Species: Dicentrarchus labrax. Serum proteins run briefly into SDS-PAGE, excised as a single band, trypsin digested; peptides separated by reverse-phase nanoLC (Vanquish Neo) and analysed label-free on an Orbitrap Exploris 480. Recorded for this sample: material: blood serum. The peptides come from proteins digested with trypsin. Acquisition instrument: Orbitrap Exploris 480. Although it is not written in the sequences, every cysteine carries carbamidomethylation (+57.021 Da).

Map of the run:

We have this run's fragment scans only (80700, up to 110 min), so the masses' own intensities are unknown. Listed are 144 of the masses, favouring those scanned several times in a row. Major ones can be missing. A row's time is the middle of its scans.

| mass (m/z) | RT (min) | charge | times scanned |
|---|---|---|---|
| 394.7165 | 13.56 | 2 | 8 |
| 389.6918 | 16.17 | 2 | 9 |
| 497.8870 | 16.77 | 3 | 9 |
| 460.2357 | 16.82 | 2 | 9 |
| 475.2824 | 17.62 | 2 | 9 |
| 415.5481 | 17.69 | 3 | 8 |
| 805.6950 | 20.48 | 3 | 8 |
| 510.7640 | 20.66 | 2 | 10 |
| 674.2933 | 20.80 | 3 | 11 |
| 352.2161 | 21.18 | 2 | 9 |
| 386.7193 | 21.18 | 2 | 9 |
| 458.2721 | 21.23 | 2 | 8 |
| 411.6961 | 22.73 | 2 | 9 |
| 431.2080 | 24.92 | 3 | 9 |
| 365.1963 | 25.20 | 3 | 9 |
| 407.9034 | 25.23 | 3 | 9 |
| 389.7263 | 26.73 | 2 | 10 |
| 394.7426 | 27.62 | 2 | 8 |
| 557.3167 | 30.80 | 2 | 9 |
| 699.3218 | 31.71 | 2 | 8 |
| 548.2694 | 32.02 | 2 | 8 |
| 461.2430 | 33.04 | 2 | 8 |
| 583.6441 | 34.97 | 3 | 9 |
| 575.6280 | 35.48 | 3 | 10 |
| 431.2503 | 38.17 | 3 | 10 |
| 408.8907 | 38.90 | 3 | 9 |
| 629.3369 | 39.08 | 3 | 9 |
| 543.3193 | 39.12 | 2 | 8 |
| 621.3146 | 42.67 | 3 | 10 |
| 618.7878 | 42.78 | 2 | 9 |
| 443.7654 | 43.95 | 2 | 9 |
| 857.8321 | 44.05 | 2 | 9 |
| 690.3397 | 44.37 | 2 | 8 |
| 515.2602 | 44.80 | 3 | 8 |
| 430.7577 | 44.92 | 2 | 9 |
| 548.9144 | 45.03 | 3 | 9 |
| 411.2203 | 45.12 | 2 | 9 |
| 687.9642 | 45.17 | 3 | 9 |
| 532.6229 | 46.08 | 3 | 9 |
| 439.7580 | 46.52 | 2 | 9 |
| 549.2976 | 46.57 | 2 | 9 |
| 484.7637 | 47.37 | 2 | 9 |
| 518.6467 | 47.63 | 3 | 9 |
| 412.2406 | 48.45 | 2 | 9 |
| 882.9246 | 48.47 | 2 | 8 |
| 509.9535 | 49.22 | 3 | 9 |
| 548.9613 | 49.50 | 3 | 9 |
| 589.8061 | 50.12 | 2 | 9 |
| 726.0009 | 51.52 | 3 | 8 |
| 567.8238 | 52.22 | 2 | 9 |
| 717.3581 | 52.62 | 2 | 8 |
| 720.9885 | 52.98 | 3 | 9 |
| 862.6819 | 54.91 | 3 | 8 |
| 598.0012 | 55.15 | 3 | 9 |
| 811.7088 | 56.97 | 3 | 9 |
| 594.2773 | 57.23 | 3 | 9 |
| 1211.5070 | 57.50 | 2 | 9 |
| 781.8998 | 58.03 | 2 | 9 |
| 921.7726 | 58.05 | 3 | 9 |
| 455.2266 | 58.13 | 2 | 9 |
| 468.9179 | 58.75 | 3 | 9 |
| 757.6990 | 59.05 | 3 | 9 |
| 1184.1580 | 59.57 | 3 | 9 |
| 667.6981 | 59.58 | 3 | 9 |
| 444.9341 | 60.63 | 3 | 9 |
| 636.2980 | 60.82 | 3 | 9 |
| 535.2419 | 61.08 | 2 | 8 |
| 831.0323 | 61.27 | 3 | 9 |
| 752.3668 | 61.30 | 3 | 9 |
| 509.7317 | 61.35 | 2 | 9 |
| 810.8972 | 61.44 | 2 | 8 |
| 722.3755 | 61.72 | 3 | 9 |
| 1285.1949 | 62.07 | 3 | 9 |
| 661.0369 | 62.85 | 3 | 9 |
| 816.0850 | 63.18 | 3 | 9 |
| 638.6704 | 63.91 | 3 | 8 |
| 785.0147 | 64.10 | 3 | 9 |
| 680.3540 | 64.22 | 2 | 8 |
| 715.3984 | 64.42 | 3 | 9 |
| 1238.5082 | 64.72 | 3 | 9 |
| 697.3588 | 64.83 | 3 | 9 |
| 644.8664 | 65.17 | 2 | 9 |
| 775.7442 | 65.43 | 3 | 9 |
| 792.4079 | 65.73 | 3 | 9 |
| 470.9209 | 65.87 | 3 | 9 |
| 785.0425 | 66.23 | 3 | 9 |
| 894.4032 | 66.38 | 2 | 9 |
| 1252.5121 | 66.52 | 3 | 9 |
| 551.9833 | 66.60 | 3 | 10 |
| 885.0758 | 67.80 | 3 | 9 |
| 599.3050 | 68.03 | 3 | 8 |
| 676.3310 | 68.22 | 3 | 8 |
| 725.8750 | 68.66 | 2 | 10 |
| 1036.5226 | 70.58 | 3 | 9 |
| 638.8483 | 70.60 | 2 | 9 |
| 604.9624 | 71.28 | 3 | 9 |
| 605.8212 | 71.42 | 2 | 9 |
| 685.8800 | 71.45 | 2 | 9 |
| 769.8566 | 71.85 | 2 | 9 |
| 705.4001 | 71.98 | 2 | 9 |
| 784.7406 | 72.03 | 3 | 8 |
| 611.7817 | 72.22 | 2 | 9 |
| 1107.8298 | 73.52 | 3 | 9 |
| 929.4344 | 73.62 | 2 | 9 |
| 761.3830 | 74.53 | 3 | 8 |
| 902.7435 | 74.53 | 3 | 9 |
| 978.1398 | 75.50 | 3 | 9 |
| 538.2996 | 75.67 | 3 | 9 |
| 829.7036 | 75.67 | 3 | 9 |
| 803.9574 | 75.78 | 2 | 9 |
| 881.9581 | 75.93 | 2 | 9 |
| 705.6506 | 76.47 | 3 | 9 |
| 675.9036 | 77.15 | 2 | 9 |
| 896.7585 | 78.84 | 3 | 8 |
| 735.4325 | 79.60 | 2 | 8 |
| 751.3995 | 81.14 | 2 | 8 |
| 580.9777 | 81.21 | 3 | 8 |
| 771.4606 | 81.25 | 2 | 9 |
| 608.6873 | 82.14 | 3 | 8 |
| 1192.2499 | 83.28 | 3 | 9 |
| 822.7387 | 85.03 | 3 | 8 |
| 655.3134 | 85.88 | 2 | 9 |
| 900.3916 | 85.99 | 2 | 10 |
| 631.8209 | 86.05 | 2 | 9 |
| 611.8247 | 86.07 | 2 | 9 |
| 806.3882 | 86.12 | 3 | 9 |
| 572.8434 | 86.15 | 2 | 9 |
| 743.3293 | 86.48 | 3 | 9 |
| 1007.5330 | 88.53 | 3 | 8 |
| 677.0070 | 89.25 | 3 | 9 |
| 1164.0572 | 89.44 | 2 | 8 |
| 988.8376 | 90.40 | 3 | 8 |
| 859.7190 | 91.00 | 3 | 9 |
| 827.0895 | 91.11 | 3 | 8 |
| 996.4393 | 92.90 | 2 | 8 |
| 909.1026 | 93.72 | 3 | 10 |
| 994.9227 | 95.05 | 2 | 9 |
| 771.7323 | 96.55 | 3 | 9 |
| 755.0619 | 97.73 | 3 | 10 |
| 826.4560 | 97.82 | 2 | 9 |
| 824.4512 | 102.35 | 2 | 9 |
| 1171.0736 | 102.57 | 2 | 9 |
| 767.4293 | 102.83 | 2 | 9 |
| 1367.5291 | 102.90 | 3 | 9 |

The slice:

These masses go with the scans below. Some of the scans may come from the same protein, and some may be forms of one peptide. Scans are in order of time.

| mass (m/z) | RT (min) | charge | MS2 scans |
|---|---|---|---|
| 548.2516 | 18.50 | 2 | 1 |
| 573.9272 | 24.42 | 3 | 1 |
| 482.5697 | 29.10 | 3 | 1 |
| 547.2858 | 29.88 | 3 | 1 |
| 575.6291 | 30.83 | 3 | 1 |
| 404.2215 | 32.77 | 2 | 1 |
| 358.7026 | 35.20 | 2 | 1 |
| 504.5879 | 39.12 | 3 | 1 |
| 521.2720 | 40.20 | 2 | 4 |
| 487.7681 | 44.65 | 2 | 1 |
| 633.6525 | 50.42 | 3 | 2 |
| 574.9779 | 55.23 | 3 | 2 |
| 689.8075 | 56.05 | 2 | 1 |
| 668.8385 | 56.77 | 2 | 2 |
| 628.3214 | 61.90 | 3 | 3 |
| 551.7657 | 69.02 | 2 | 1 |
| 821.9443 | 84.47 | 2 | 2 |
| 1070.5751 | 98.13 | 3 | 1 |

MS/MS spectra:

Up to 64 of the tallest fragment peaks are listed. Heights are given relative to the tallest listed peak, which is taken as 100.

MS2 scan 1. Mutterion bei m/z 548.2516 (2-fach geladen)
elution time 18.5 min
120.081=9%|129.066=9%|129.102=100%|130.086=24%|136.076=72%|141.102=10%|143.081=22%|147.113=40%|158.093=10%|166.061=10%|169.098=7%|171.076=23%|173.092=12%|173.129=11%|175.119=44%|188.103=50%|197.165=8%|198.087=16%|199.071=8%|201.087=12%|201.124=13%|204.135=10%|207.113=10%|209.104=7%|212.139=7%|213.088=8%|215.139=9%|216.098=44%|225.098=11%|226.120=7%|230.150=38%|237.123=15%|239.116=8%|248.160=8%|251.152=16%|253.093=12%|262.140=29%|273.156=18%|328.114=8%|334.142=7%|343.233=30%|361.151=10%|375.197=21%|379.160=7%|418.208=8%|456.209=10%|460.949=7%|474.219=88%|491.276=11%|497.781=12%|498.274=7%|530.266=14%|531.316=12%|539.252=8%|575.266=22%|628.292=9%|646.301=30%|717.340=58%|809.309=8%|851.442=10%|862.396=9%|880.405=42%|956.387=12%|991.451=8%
Fragment assignments:
129.102 y1-H2O
130.086 y1-NH3
136.076 imm. Y
143.081 internal-AA
147.113 y1
173.092 internal-AT
188.103 a2
198.087 b2-H2O
199.071 b2-NH3
213.088 internal-PD
216.098 b2
262.140 y2
328.114 internal-PDD
361.151 b3-H2O
379.160 b3
456.209 y4-H2O
474.219 y4
575.266 y5
628.292 y6-H2O
646.301 y6
717.340 y7
862.396 y8-H2O
880.405 y8
Best hit: NTYAATPDDK
Confidence: confident
Lower-ranked matches: none
Source protein: Carboxypeptidase E (cpn1, A0A8C4DKV8)

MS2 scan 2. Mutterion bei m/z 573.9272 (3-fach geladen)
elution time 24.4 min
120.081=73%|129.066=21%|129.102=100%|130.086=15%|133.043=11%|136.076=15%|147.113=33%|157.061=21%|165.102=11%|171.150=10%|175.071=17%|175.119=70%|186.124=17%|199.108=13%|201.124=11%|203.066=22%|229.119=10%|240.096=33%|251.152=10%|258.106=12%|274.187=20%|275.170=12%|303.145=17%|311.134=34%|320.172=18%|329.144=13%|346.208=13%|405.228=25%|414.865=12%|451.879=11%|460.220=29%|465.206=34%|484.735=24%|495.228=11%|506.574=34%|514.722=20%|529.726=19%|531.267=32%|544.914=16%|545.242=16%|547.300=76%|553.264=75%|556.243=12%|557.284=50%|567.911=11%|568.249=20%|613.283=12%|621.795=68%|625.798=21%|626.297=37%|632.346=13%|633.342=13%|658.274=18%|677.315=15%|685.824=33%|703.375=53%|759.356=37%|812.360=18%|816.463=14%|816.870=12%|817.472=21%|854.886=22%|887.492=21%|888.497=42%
Fragment assignments:
120.081 imm. F
136.076 imm. Y
175.071 a2
175.119 y1
203.066 b2
274.187 y2
405.228 y3
484.735 y7²⁺
506.574 y11³⁺
544.914 y12³⁺
553.264 y8²⁺
568.249 prec-NH3³⁺
613.283 y9-NH3²⁺
621.795 y9²⁺
658.274 b10²⁺
677.315 y10-NH3²⁺
685.824 y10²⁺
759.356 y11²⁺
812.360 y6
816.870 y12²⁺
Best hit: SDFQHHRYEDMVR
Confidence: confident
Lower-ranked matches: none
Source protein: Carboxypeptidase E (cpn1, A0A8C4DKV8)

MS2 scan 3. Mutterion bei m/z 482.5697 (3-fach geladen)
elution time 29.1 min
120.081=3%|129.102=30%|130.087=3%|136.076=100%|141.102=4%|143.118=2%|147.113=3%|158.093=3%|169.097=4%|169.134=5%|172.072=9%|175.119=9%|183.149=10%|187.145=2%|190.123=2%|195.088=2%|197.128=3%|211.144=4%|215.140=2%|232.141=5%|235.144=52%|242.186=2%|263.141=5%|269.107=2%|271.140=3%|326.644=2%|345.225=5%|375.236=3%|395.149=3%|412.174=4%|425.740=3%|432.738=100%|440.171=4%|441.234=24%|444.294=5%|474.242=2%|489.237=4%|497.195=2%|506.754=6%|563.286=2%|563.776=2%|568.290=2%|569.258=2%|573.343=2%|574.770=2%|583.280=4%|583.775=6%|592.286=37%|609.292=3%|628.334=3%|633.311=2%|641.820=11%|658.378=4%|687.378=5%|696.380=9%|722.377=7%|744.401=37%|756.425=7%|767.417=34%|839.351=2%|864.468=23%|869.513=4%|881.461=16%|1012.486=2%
Fragment assignments:
136.076 imm. Y
158.093 y1-NH3
172.072 internal-GN
175.119 y1
195.088 internal-HG
232.141 y2
235.144 a2
263.141 b2
269.107 internal-MH
271.140 internal-VGN
345.225 y3
440.171 internal-GNMH
441.234 y8²⁺
444.294 y4
506.754 y9²⁺
563.776 y10²⁺
583.280 y11-H2O²⁺
583.775 y11-NH3²⁺
592.286 y11²⁺
633.311 y12-NH3²⁺
641.820 y12²⁺
687.378 y6
744.401 y7
881.461 y8
Best hit: YVGNMHGNEVLGR
Confidence: confident
Lower-ranked matches: none
Source protein: Carboxypeptidase E (cpn1, A0A8C4DKV8)

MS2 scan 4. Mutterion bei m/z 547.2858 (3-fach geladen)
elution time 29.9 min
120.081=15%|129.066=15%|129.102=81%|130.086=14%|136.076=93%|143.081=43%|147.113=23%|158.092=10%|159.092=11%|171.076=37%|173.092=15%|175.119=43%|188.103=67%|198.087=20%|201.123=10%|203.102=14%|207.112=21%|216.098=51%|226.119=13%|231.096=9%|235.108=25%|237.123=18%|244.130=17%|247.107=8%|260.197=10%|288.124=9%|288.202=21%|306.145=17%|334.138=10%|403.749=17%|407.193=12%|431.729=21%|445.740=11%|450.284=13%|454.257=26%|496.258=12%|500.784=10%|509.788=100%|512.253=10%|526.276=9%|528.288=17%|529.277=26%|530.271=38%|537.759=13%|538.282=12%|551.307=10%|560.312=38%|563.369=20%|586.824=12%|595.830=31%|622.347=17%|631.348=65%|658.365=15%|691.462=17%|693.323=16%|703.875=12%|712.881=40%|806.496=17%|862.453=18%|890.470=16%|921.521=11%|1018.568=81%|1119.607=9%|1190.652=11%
Against scan 1, the neutral mass is about 544.35 Da heavier. The peaks in common include scan 1's b2 and y1. Shifted by that mass: scan 1's y2 to 806.496 (y6 here), y4 to 1018.568 (y8 here), y5 to 1119.607 (y9 here), y6 to 1190.652 (y10 here).
Fragment assignments:
120.081 imm. F
129.102 y1-H2O
130.086 y1-NH3
136.076 imm. Y
143.081 internal-AA
147.113 y1
173.092 internal-AT
188.103 a2
198.087 b2-H2O
207.112 internal-YA-CO
216.098 b2
235.108 internal-YA
244.130 internal-DK
306.145 internal-YAA
403.749 y6²⁺
407.193 internal-TYAA
450.284 y3
500.784 y8-H2O²⁺
509.788 y8²⁺
551.307 y9-H2O²⁺
560.312 y9²⁺
563.369 y4
586.824 y10-H2O²⁺
595.830 y10²⁺
622.347 y11-H2O²⁺
631.348 y11²⁺
691.462 y5
703.875 y12-H2O²⁺
712.881 y12²⁺
806.496 y6
921.521 y7
1018.568 y8
1119.607 y9
1190.652 y10
Best hit: NTYAATPDDKIFRK
Confidence: confident
Lower-ranked matches: none
Source protein: Carboxypeptidase E (cpn1, A0A8C4DKV8)

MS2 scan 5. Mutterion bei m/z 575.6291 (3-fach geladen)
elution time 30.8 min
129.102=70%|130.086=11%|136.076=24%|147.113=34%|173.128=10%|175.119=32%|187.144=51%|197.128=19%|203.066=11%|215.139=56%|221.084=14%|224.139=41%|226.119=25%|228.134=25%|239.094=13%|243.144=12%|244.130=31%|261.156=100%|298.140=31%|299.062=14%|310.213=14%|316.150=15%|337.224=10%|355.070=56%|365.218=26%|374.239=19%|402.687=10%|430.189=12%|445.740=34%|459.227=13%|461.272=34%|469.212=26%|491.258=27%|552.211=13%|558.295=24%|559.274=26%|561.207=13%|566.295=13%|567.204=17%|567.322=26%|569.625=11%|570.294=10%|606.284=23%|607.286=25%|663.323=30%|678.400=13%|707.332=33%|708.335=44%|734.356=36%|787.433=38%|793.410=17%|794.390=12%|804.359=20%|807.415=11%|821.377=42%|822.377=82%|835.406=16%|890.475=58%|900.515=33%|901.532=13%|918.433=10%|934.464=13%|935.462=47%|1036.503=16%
Fragment assignments:
136.076 imm. Y
175.119 y1
445.740 y7²⁺
558.295 y10-H2O²⁺
569.625 prec-H2O³⁺
663.323 b6
678.400 y5
734.356 b7
793.410 y6
807.415 a8
835.406 b8
890.475 y7
Best hit: GRNTYAATPDDKIFR
Confidence: probable
Lower-ranked matches: none
Source protein: Carboxypeptidase E (cpn1, A0A8C4DKV8)
Apparently also in the isolation window: LTINTDGTTGR (2+, m/z 574.80): b2 215.139, y5 491.258, y6 606.284, y7 707.332, y8 821.377, y9 934.464

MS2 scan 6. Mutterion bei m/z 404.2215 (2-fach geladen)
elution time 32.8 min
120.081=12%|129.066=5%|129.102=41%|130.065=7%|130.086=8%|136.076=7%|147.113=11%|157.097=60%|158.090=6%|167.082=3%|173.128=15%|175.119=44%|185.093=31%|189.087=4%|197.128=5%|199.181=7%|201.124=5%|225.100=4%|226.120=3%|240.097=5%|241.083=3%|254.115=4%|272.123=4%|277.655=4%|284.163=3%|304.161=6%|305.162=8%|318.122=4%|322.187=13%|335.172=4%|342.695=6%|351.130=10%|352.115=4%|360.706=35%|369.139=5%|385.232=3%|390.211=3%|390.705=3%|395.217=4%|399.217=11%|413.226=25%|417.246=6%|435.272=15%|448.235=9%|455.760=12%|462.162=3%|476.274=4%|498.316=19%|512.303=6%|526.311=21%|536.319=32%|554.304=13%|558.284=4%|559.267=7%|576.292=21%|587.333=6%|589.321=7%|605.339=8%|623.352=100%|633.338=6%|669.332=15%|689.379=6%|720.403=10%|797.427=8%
Fragment assignments:
120.081 imm. F
157.097 a2
158.090 y1-NH3
167.082 b2-H2O
175.119 y1
185.093 b2
189.087 internal-ST
254.115 b3-H2O
272.123 b3
305.162 y2-NH3
322.187 y2
360.706 y6²⁺
395.217 prec-H2O²⁺
435.272 y3
536.319 y4
605.339 y5-H2O
623.352 y5
720.403 y6
Best hit: SPSTLFR
Confidence: confident
Lower-ranked matches: none
Source protein: Vitronectin a (vtna, A0A8P4GGY1)

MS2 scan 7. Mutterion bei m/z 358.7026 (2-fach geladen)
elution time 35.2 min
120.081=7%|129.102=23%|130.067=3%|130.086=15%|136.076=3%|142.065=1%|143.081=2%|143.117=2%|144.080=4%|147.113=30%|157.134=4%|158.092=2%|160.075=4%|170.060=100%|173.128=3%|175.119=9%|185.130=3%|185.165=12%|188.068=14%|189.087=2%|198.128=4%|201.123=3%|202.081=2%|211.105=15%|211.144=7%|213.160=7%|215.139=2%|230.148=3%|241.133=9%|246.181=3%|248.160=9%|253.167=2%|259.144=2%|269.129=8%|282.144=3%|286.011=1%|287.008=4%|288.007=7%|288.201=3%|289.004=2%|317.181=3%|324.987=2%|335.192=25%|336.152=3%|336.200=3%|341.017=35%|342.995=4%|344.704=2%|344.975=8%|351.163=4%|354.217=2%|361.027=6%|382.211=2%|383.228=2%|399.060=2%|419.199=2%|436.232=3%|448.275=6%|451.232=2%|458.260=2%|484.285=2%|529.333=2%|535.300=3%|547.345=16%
Fragment assignments: no assignments
Best hit: no confident match

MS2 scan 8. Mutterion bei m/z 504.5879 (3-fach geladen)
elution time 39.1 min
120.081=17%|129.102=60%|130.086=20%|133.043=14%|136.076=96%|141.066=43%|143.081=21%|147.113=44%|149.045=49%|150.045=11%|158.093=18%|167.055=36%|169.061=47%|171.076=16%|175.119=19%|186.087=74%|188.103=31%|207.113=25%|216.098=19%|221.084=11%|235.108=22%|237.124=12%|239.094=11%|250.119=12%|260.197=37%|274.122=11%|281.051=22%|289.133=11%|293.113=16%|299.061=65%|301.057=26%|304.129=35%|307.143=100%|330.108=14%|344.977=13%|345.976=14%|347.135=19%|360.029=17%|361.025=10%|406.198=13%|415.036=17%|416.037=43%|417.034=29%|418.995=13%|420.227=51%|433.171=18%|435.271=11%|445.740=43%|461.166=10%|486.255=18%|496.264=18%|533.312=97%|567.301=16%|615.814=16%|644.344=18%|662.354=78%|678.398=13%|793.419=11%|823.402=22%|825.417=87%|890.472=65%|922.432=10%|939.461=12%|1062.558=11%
Against scan 4, this peptide measures about 128.09 Da lighter. Recurring here: that scan's b2. Shifted by that mass, divided by the ion's charge: scan 4's y4 to 435.271 (y3 here), y6 to 678.398 (y5 here), y7 to 793.419 (y6 here), y8 to 890.472 (y7 here), y8²⁺ to 445.740 (y7²⁺ here).
Fragment assignments:
120.081 imm. F
136.076 imm. Y
158.093 y1-NH3
175.119 y1
188.103 a2
216.098 b2
433.171 b4-NH3
435.271 y3
445.740 y7²⁺
496.264 y8²⁺
567.301 y10²⁺
678.398 y5
793.419 y6
890.472 y7
1062.558 y9
Best hit: NTYAATPDDKIFR
Confidence: confident
Lower-ranked matches: none
Source protein: Carboxypeptidase E (cpn1, A0A8C4DKV8)

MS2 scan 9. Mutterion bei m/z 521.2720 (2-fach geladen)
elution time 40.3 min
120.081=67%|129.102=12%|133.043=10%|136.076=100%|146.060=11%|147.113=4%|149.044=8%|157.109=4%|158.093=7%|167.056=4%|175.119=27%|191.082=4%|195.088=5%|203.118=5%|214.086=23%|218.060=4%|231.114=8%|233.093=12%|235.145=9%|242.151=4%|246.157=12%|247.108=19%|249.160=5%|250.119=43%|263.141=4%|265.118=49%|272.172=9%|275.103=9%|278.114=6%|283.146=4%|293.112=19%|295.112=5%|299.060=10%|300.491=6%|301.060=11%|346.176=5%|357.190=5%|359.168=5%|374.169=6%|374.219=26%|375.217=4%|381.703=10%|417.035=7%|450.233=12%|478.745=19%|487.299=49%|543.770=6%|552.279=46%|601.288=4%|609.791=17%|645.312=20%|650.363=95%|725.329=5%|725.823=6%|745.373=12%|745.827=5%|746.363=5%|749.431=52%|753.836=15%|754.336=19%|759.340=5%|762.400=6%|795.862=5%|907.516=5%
Fragment assignments:
136.076 imm. Y
157.109 y1-H2O
158.093 y1-NH3
175.119 y1
235.145 internal-VY-CO
242.151 internal-QL
246.157 y2
263.141 internal-VY
265.118 a2
275.103 b2-H2O
293.112 b2
374.169 b3-H2O
375.217 y6²⁺
487.299 y4
650.363 y5
749.431 y6
Best hit: YEVYQLAR
Confidence: probable
Lower-ranked matches: none
Source protein: L-seryl-tRNA(Sec) kinase (PSTK, E6ZHL1)

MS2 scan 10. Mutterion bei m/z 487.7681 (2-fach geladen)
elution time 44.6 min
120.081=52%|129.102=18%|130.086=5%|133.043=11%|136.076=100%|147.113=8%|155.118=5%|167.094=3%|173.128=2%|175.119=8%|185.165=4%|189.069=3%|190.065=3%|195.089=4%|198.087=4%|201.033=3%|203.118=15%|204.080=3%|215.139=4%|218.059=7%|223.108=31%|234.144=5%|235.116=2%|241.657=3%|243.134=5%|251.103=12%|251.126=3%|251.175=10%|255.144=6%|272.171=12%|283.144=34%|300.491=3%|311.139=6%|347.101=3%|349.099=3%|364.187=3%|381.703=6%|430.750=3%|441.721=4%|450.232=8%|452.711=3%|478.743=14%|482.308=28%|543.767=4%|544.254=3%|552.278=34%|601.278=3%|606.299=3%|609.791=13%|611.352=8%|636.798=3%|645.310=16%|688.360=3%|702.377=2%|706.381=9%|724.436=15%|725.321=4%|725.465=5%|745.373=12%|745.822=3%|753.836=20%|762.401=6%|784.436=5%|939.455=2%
Fragment assignments:
136.076 imm. Y
175.119 y1
223.108 a2
241.657 y4²⁺
251.103 b2
255.144 y2-NH3
272.171 y2
364.187 b3
482.308 y4
611.352 y5
724.436 y6
Best hit: SYLEPIPR
Confidence: confident
Lower-ranked matches: none
Source protein: Vitronectin a (vtna, A0A8P4GGY1)

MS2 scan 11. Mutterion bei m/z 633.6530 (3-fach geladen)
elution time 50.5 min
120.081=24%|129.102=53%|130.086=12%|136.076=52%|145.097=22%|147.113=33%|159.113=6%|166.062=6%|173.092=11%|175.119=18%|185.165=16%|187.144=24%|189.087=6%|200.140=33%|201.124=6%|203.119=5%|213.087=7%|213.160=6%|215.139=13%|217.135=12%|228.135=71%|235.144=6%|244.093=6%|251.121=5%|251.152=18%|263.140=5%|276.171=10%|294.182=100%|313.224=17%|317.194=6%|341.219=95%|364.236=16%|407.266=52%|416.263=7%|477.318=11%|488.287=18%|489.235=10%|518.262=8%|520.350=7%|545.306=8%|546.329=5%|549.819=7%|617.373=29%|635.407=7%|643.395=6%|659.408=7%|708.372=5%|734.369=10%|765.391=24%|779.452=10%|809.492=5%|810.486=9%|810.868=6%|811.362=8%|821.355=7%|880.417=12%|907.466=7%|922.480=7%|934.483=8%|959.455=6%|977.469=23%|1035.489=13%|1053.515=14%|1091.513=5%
Fragment assignments:
136.076 imm. Y
175.119 y1
251.152 b2
317.194 y3
364.236 b3
416.263 y4
477.318 b4
489.235 y9²⁺
545.306 y5
643.395 b6-H2O
708.372 y6
765.391 y7
880.417 y8
922.480 b8
959.455 y9-H2O
977.469 y9
1091.513 y10
Best hit: IHILPSM(ox)NPDGYEVAAR
Confidence: confident
Lower-ranked matches: none
Source protein: Carboxypeptidase E (cpn1, A0A8C4DKV8)

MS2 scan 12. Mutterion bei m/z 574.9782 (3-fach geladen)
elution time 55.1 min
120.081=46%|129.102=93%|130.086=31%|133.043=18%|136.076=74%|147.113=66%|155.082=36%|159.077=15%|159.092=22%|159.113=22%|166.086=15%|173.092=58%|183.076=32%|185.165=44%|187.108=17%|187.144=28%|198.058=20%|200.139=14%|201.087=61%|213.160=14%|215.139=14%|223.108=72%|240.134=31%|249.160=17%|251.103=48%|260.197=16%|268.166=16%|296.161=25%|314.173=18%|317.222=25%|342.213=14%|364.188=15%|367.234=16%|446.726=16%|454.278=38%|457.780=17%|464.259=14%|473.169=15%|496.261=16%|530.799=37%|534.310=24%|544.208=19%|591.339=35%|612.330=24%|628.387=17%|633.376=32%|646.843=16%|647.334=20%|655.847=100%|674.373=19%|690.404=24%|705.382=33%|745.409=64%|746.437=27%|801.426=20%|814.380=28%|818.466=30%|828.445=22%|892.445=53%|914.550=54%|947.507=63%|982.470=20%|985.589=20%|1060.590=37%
Fragment assignments:
129.102 y1-H2O
130.086 y1-NH3
136.076 imm. Y
147.113 y1
159.113 y3²⁺
173.092 a2
183.076 b2-H2O
185.165 internal-LV-CO
187.108 internal-VS
201.087 b2
213.160 internal-LV
223.108 internal-SY-CO
251.103 internal-SY
260.197 y2
296.161 b3-H2O
314.173 b3
317.222 y3
364.188 internal-SYL
454.278 y4
530.799 y9²⁺
591.339 y5
612.330 y10²⁺
646.843 y11-H2O²⁺
647.334 y11-NH3²⁺
655.847 y11²⁺
690.404 y6
705.382 y12²⁺
818.466 y7
947.507 y8
1060.590 y9
Best hit: EALVSYLEQVHHGIK
Confidence: confident
Lower-ranked matches: none
Source protein: Carboxypeptidase E (cpn1, A0A8C4DKV8)

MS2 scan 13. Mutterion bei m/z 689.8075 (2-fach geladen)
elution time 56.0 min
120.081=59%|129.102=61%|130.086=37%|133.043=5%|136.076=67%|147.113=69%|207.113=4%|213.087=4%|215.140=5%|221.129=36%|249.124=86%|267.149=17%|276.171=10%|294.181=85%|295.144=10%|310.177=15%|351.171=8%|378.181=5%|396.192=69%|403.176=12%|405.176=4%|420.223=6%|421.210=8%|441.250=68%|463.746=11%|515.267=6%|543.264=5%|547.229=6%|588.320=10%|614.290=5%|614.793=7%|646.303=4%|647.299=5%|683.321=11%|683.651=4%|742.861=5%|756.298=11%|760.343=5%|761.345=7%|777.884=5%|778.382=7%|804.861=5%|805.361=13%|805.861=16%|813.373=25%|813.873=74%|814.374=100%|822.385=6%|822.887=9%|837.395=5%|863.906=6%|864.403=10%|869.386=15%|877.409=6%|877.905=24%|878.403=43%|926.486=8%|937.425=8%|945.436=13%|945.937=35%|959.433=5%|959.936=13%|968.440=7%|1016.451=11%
Fragment assignments:
120.081 imm. F
133.043 imm. C(cam)
136.076 imm. Y
207.113 a2
756.298 y5
869.386 y6
1016.451 y7
Best hit: FSQFLCEEYR
Confidence: probable
Lower-ranked matches: none
Source protein: Carboxypeptidase E (cpn1, A0A8C4DKV8)

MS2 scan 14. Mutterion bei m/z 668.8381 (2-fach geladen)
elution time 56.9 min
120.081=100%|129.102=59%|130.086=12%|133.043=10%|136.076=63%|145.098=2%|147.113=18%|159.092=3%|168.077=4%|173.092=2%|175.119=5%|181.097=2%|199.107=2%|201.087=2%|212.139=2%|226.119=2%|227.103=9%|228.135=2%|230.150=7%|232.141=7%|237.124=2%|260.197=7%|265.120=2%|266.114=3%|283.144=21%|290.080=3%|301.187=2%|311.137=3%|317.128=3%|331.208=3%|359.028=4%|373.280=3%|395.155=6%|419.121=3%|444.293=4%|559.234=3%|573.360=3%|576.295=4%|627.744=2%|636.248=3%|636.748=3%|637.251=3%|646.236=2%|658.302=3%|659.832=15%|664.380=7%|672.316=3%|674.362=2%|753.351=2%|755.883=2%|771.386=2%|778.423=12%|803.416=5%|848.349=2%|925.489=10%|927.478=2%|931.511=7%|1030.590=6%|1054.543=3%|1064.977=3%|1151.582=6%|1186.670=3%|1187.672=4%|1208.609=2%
Fragment assignments:
120.081 imm. F
136.076 imm. Y
168.077 b2-H2O
175.119 y1
199.107 internal-PE-CO
227.103 internal-PE
232.141 y2
266.114 b3-NH3
283.144 b3
331.208 y3
395.155 b4-NH3
444.293 y4
576.295 y10²⁺
659.832 prec-H2O²⁺
664.380 y6
778.423 y7
925.489 y8
1054.543 y9
1151.582 y10
1208.609 y11
Best hit: QGPEFNGYLVGR
Confidence: confident
Lower-ranked matches: none
Source protein: Carboxypeptidase E (cpn1, A0A8C4DKV8)

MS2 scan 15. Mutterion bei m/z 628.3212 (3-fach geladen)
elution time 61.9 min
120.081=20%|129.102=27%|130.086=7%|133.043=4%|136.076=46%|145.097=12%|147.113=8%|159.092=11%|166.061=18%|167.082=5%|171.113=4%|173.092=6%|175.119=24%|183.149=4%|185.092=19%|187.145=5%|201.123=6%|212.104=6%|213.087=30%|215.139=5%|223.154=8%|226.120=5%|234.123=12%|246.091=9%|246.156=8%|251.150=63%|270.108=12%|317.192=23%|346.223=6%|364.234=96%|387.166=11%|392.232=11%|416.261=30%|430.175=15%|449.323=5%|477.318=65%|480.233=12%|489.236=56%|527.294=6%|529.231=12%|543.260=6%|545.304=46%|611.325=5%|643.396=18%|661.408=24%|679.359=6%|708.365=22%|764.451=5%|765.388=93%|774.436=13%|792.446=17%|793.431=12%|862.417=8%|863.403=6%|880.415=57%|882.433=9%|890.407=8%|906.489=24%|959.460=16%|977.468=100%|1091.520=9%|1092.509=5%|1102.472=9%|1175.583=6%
Compared with scan 11, the neutral mass is about 16.00 Da lighter. The peaks in common include scan 11's y4, y5, y6, y7, y8, y9, y9²⁺ and y10. Shifted by that mass: scan 11's b8 to 906.489.
Fragment assignments:
136.076 imm. Y
167.082 internal-PS-H2O
171.113 internal-VA
175.119 y1
185.092 internal-PS
212.104 internal-NP
213.087 internal-PD
223.154 a2
246.091 internal-MN
246.156 y2
251.150 b2
270.108 internal-PDG
317.192 y3
346.223 b3-H2O
364.234 b3
416.261 y4
430.175 internal-PSMN
449.323 a4
477.318 b4
480.233 y9-H2O²⁺
489.236 y9²⁺
527.294 y5-H2O
545.304 y5
643.396 b6-H2O
661.408 b6
708.365 y6
764.451 a7
765.388 y7
774.436 b7-H2O
792.446 b7
880.415 y8
906.489 b8
959.460 y9-H2O
977.468 y9
1091.520 y10
1175.583 b11
Best hit: IHILPSMNPDGYEVAAR
Confidence: confident
Lower-ranked matches: none
Source protein: Carboxypeptidase E (cpn1, A0A8C4DKV8)

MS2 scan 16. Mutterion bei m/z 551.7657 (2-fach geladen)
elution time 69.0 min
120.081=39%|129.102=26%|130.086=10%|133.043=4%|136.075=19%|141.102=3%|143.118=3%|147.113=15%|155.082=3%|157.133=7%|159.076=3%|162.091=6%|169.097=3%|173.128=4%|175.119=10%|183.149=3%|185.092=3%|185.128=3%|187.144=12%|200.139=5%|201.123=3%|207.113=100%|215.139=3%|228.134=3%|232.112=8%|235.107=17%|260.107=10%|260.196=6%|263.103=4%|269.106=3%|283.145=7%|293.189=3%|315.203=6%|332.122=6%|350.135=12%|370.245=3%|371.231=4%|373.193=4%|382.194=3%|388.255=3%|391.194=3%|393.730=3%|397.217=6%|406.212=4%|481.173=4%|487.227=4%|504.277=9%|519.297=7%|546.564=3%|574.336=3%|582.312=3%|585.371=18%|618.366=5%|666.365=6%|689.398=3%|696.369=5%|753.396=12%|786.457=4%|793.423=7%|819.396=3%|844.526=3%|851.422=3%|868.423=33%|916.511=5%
Fragment assignments:
120.081 imm. F
129.102 y1-H2O
130.086 y1-NH3
147.113 y1
207.113 a2
232.112 internal-MQ-CO
235.107 b2
260.107 internal-MQ
260.196 y2
263.103 internal-FD
332.122 b3-H2O
350.135 b3
370.245 y3-H2O
371.231 y3-NH3
373.193 internal-MQL
388.255 y3
481.173 internal-DSFM
519.297 y4
666.365 y5
753.396 y6
868.423 y7
Best hit: SFDSFMQLK
Confidence: confident
Lower-ranked matches: none
Source protein: Vitronectin a (vtna, A0A8P4GGY1)

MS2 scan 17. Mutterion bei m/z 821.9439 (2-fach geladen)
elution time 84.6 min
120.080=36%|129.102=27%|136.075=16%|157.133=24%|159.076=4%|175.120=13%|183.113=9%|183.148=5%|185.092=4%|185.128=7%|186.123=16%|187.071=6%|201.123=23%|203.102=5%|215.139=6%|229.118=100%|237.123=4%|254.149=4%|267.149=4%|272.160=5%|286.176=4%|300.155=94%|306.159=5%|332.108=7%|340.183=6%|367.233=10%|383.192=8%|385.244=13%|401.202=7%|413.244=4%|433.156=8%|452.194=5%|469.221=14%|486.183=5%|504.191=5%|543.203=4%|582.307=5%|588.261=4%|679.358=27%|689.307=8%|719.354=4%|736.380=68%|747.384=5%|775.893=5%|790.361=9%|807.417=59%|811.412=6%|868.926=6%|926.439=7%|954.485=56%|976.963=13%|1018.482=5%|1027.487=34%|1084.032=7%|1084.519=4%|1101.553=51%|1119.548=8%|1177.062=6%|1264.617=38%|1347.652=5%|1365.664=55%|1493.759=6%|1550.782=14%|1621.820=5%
Fragment assignments: no assignments
Best hit: none found
Several fragments fit a peptide of similar m/z: IDAITTDDAGKTYFFAGPIYMR (3+, m/z 822.74): y1 175.120, b2 229.118, b3 300.155, y2 306.159, y3 469.221, y4 582.307, y5 679.358, y6 736.380, y7 807.417, y8 954.485, y9 1101.553, y10 1264.617, y11 1365.664, y12 1493.759, y13 1550.782, y14 1621.820

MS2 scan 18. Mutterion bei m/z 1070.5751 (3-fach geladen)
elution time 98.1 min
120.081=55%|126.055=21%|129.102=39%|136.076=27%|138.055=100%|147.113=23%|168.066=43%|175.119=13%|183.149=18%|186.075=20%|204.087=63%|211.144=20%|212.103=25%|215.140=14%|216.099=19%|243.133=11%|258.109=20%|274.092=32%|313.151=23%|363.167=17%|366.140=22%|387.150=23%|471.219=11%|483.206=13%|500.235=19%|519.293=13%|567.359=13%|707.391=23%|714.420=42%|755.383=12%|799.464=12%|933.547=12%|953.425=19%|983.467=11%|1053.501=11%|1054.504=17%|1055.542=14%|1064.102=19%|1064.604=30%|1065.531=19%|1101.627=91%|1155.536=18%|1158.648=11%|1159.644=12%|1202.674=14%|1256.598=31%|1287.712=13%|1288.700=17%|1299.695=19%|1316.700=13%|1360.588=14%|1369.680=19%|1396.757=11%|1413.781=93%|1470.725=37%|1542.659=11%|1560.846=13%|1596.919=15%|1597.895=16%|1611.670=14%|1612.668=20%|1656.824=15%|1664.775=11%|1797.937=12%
Fragment assignments: no assignments
Best hit: no reliable match

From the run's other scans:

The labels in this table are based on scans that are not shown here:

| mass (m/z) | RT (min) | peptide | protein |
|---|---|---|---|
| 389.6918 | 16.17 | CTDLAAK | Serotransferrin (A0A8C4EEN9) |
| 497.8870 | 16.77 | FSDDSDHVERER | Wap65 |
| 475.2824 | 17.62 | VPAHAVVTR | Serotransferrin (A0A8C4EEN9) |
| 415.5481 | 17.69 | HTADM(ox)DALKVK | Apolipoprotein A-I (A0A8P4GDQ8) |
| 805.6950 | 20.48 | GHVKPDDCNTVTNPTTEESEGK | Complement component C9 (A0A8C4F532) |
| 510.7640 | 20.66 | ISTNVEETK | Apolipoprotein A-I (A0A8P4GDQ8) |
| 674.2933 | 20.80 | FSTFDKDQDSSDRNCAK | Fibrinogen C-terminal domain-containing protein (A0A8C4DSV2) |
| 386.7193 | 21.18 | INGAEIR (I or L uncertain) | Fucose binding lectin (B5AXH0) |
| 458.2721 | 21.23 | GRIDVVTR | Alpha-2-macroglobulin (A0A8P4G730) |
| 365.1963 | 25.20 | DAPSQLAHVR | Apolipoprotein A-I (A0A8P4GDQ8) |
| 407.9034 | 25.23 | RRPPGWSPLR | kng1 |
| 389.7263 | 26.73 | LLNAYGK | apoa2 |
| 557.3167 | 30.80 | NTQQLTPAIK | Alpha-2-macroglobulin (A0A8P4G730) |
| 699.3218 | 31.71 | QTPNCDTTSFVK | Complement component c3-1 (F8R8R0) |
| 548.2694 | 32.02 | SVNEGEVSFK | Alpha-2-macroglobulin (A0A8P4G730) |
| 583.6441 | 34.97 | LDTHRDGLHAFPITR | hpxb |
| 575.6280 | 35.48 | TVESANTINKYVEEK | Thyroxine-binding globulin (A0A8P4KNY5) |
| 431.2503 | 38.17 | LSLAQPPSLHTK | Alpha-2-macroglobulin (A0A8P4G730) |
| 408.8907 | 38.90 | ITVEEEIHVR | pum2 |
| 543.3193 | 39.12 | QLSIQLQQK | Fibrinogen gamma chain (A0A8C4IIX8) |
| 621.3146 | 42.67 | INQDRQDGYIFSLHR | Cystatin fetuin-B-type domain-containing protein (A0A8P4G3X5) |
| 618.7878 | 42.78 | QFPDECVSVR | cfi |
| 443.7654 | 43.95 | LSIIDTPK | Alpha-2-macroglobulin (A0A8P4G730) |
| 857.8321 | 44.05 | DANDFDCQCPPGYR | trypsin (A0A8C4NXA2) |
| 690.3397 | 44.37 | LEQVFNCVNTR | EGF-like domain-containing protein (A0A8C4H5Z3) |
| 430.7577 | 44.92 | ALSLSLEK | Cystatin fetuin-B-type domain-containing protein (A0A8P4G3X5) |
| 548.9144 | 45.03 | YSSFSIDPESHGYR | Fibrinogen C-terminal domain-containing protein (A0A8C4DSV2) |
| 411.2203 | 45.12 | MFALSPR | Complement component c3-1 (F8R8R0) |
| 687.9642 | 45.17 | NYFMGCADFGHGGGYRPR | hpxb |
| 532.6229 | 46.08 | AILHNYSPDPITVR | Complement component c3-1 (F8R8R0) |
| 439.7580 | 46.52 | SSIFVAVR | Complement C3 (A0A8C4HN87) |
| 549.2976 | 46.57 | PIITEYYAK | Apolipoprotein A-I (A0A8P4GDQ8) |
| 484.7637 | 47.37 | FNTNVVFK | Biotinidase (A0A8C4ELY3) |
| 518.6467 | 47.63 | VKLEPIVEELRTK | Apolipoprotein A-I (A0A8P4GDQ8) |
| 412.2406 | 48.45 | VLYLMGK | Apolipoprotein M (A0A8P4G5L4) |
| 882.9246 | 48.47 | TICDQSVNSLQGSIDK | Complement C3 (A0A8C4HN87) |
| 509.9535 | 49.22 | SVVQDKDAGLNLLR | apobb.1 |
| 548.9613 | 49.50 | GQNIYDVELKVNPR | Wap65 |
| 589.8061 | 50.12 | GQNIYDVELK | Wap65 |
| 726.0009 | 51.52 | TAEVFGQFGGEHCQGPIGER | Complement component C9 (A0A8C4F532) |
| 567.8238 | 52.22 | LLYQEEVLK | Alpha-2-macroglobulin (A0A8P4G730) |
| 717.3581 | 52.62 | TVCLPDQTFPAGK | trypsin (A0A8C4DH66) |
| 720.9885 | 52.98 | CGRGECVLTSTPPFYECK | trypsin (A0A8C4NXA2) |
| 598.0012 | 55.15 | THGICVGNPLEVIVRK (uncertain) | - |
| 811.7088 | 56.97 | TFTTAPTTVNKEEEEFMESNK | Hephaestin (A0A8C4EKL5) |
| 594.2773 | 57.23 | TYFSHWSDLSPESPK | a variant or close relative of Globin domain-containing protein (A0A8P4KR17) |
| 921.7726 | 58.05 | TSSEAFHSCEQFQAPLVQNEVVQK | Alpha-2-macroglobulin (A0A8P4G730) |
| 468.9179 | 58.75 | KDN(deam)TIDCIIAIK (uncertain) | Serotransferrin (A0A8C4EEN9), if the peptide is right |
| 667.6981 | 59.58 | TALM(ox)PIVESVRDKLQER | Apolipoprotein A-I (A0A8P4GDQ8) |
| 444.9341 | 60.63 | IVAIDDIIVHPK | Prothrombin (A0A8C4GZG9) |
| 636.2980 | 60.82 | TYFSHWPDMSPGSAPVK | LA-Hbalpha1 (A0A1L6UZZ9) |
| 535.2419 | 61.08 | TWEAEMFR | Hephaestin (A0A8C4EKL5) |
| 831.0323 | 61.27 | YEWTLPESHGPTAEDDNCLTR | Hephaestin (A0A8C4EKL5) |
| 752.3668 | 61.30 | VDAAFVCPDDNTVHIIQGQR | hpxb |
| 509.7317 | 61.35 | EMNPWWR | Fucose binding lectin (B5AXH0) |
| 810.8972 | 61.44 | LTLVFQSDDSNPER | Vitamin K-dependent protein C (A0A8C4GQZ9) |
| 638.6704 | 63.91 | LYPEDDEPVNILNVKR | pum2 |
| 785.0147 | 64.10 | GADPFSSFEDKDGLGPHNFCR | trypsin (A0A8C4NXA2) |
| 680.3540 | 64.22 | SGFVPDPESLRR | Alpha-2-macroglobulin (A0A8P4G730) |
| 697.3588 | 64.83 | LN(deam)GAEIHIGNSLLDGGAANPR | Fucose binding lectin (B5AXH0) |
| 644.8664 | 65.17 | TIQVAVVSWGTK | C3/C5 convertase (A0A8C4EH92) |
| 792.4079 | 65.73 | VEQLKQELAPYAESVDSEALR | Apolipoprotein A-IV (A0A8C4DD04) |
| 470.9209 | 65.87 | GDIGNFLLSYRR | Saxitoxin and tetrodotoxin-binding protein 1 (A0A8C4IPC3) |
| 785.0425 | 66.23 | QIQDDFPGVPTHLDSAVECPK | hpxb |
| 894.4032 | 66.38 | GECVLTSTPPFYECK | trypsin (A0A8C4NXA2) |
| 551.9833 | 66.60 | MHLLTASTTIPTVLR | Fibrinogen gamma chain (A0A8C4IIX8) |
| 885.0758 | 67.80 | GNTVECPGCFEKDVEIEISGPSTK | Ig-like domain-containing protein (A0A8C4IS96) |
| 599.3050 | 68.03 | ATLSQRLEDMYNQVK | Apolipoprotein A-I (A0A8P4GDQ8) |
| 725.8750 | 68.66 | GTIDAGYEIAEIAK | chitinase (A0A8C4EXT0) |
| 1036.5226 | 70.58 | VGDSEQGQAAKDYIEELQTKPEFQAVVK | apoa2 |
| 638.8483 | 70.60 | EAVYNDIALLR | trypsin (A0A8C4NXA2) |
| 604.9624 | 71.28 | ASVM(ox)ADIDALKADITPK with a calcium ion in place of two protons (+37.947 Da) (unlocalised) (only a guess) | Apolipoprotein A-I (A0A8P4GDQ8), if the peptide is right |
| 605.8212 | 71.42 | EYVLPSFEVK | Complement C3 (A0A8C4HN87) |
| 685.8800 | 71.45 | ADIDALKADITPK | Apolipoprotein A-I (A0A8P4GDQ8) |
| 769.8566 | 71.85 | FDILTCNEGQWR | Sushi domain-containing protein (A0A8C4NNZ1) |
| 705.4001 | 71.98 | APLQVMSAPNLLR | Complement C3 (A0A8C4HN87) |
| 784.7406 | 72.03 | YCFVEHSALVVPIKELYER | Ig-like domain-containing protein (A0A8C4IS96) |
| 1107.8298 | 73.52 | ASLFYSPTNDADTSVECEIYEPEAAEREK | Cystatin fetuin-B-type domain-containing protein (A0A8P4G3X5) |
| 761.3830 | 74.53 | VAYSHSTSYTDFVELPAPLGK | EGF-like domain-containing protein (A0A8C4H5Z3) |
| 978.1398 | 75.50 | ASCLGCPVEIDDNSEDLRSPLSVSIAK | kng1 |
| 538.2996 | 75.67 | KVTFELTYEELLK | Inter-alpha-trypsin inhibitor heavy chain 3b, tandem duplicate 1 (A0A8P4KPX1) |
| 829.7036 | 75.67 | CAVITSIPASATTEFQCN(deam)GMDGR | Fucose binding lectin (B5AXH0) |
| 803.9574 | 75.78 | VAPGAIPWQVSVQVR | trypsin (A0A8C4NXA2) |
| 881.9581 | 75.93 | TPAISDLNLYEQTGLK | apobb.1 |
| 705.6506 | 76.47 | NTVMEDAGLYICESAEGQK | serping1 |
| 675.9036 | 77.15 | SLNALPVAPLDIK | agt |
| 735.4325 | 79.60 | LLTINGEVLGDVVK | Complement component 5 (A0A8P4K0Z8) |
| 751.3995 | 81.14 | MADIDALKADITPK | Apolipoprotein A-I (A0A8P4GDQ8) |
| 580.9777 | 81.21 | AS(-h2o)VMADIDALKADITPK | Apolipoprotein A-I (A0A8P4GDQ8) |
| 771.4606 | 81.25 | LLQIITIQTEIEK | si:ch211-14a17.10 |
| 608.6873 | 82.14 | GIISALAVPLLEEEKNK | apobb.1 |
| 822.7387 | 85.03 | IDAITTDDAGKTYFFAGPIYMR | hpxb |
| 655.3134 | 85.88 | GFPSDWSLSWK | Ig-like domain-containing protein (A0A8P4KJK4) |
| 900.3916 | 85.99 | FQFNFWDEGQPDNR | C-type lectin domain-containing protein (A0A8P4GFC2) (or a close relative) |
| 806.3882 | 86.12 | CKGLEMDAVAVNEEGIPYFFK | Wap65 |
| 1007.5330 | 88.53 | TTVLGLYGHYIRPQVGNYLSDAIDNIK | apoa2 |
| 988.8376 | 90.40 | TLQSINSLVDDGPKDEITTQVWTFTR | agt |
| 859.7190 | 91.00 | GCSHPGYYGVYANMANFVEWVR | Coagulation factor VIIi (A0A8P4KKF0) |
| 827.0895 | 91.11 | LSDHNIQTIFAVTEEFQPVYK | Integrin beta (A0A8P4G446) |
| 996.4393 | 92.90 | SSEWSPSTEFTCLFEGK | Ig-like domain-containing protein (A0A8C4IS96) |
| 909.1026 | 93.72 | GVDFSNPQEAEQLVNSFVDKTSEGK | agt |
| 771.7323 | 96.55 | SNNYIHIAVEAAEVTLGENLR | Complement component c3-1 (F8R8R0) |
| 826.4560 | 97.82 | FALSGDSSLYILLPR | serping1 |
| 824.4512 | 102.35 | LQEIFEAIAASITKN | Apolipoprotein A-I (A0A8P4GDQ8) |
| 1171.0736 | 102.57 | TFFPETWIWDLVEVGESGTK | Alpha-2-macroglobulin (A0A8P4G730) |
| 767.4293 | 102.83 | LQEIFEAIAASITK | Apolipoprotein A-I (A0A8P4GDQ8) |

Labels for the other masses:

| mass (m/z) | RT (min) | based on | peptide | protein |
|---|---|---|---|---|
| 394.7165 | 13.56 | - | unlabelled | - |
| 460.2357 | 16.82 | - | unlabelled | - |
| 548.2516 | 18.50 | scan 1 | NTYAATPDDK | cpn1 |
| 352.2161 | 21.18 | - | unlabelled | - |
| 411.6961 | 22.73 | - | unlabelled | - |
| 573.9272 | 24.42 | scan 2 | SDFQHHRYEDMVR | cpn1 |
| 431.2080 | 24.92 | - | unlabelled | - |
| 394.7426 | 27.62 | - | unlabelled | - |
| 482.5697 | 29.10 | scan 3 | YVGNMHGNEVLGR | cpn1 |
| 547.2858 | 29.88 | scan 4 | NTYAATPDDKIFRK | cpn1 |
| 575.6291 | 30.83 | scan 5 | GRNTYAATPDDKIFR | cpn1 |
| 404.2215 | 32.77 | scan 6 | SPSTLFR | vtna |
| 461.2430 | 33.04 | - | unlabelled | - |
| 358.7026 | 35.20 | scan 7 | unlabelled | - |
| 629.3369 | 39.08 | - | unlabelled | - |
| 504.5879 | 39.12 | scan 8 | NTYAATPDDKIFR | cpn1 |
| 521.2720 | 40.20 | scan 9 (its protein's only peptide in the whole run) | YEVYQLAR | PSTK (rests on one peptide) |
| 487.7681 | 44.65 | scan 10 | SYLEPIPR | vtna |
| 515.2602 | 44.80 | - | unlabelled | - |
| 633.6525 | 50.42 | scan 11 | IHILPSM(ox)NPDGYEVAAR | cpn1 |
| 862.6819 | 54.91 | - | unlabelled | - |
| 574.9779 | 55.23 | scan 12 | EALVSYLEQVHHGIK | cpn1 |
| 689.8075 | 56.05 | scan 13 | FSQFLCEEYR | cpn1 |
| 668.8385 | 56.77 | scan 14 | QGPEFNGYLVGR | cpn1 |
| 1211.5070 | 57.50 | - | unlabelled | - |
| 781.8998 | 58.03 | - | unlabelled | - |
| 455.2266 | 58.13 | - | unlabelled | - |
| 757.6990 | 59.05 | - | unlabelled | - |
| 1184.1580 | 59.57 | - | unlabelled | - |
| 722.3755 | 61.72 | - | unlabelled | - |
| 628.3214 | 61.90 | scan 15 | IHILPSMNPDGYEVAAR | cpn1 |
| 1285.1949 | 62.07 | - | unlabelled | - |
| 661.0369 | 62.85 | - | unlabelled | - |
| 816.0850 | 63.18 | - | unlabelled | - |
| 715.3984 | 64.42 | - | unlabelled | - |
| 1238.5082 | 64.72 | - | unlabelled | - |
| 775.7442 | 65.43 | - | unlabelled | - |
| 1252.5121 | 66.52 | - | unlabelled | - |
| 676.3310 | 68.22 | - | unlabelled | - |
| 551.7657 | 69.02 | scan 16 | SFDSFMQLK | vtna |
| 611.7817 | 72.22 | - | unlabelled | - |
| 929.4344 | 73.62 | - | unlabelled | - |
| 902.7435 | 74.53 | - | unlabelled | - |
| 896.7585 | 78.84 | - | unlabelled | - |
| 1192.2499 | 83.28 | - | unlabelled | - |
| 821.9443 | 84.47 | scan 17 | unlabelled | - |
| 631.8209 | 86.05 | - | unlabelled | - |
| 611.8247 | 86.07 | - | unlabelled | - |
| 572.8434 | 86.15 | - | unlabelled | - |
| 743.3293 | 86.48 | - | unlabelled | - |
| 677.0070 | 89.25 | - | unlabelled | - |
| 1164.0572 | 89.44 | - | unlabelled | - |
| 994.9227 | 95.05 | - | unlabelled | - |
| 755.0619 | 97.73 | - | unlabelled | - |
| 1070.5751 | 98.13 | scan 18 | unlabelled | - |
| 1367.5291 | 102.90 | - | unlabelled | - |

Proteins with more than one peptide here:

- Scans 1, 2, 3, 4, 5, 8, 11, 12, 13, 14 and 15: 10 peptides of Carboxypeptidase E (cpn1, A0A8C4DKV8). These scans cover residues 25-37, 85-97, 103-112, 127-155, 240-255 and 331-345 of its 448 residues.
- Scans 6, 10 and 16: 3 peptides of Vitronectin a (vtna, A0A8P4GGY1). These scans cover residues 191-199, 331-337 and 506-513 of its 564 residues.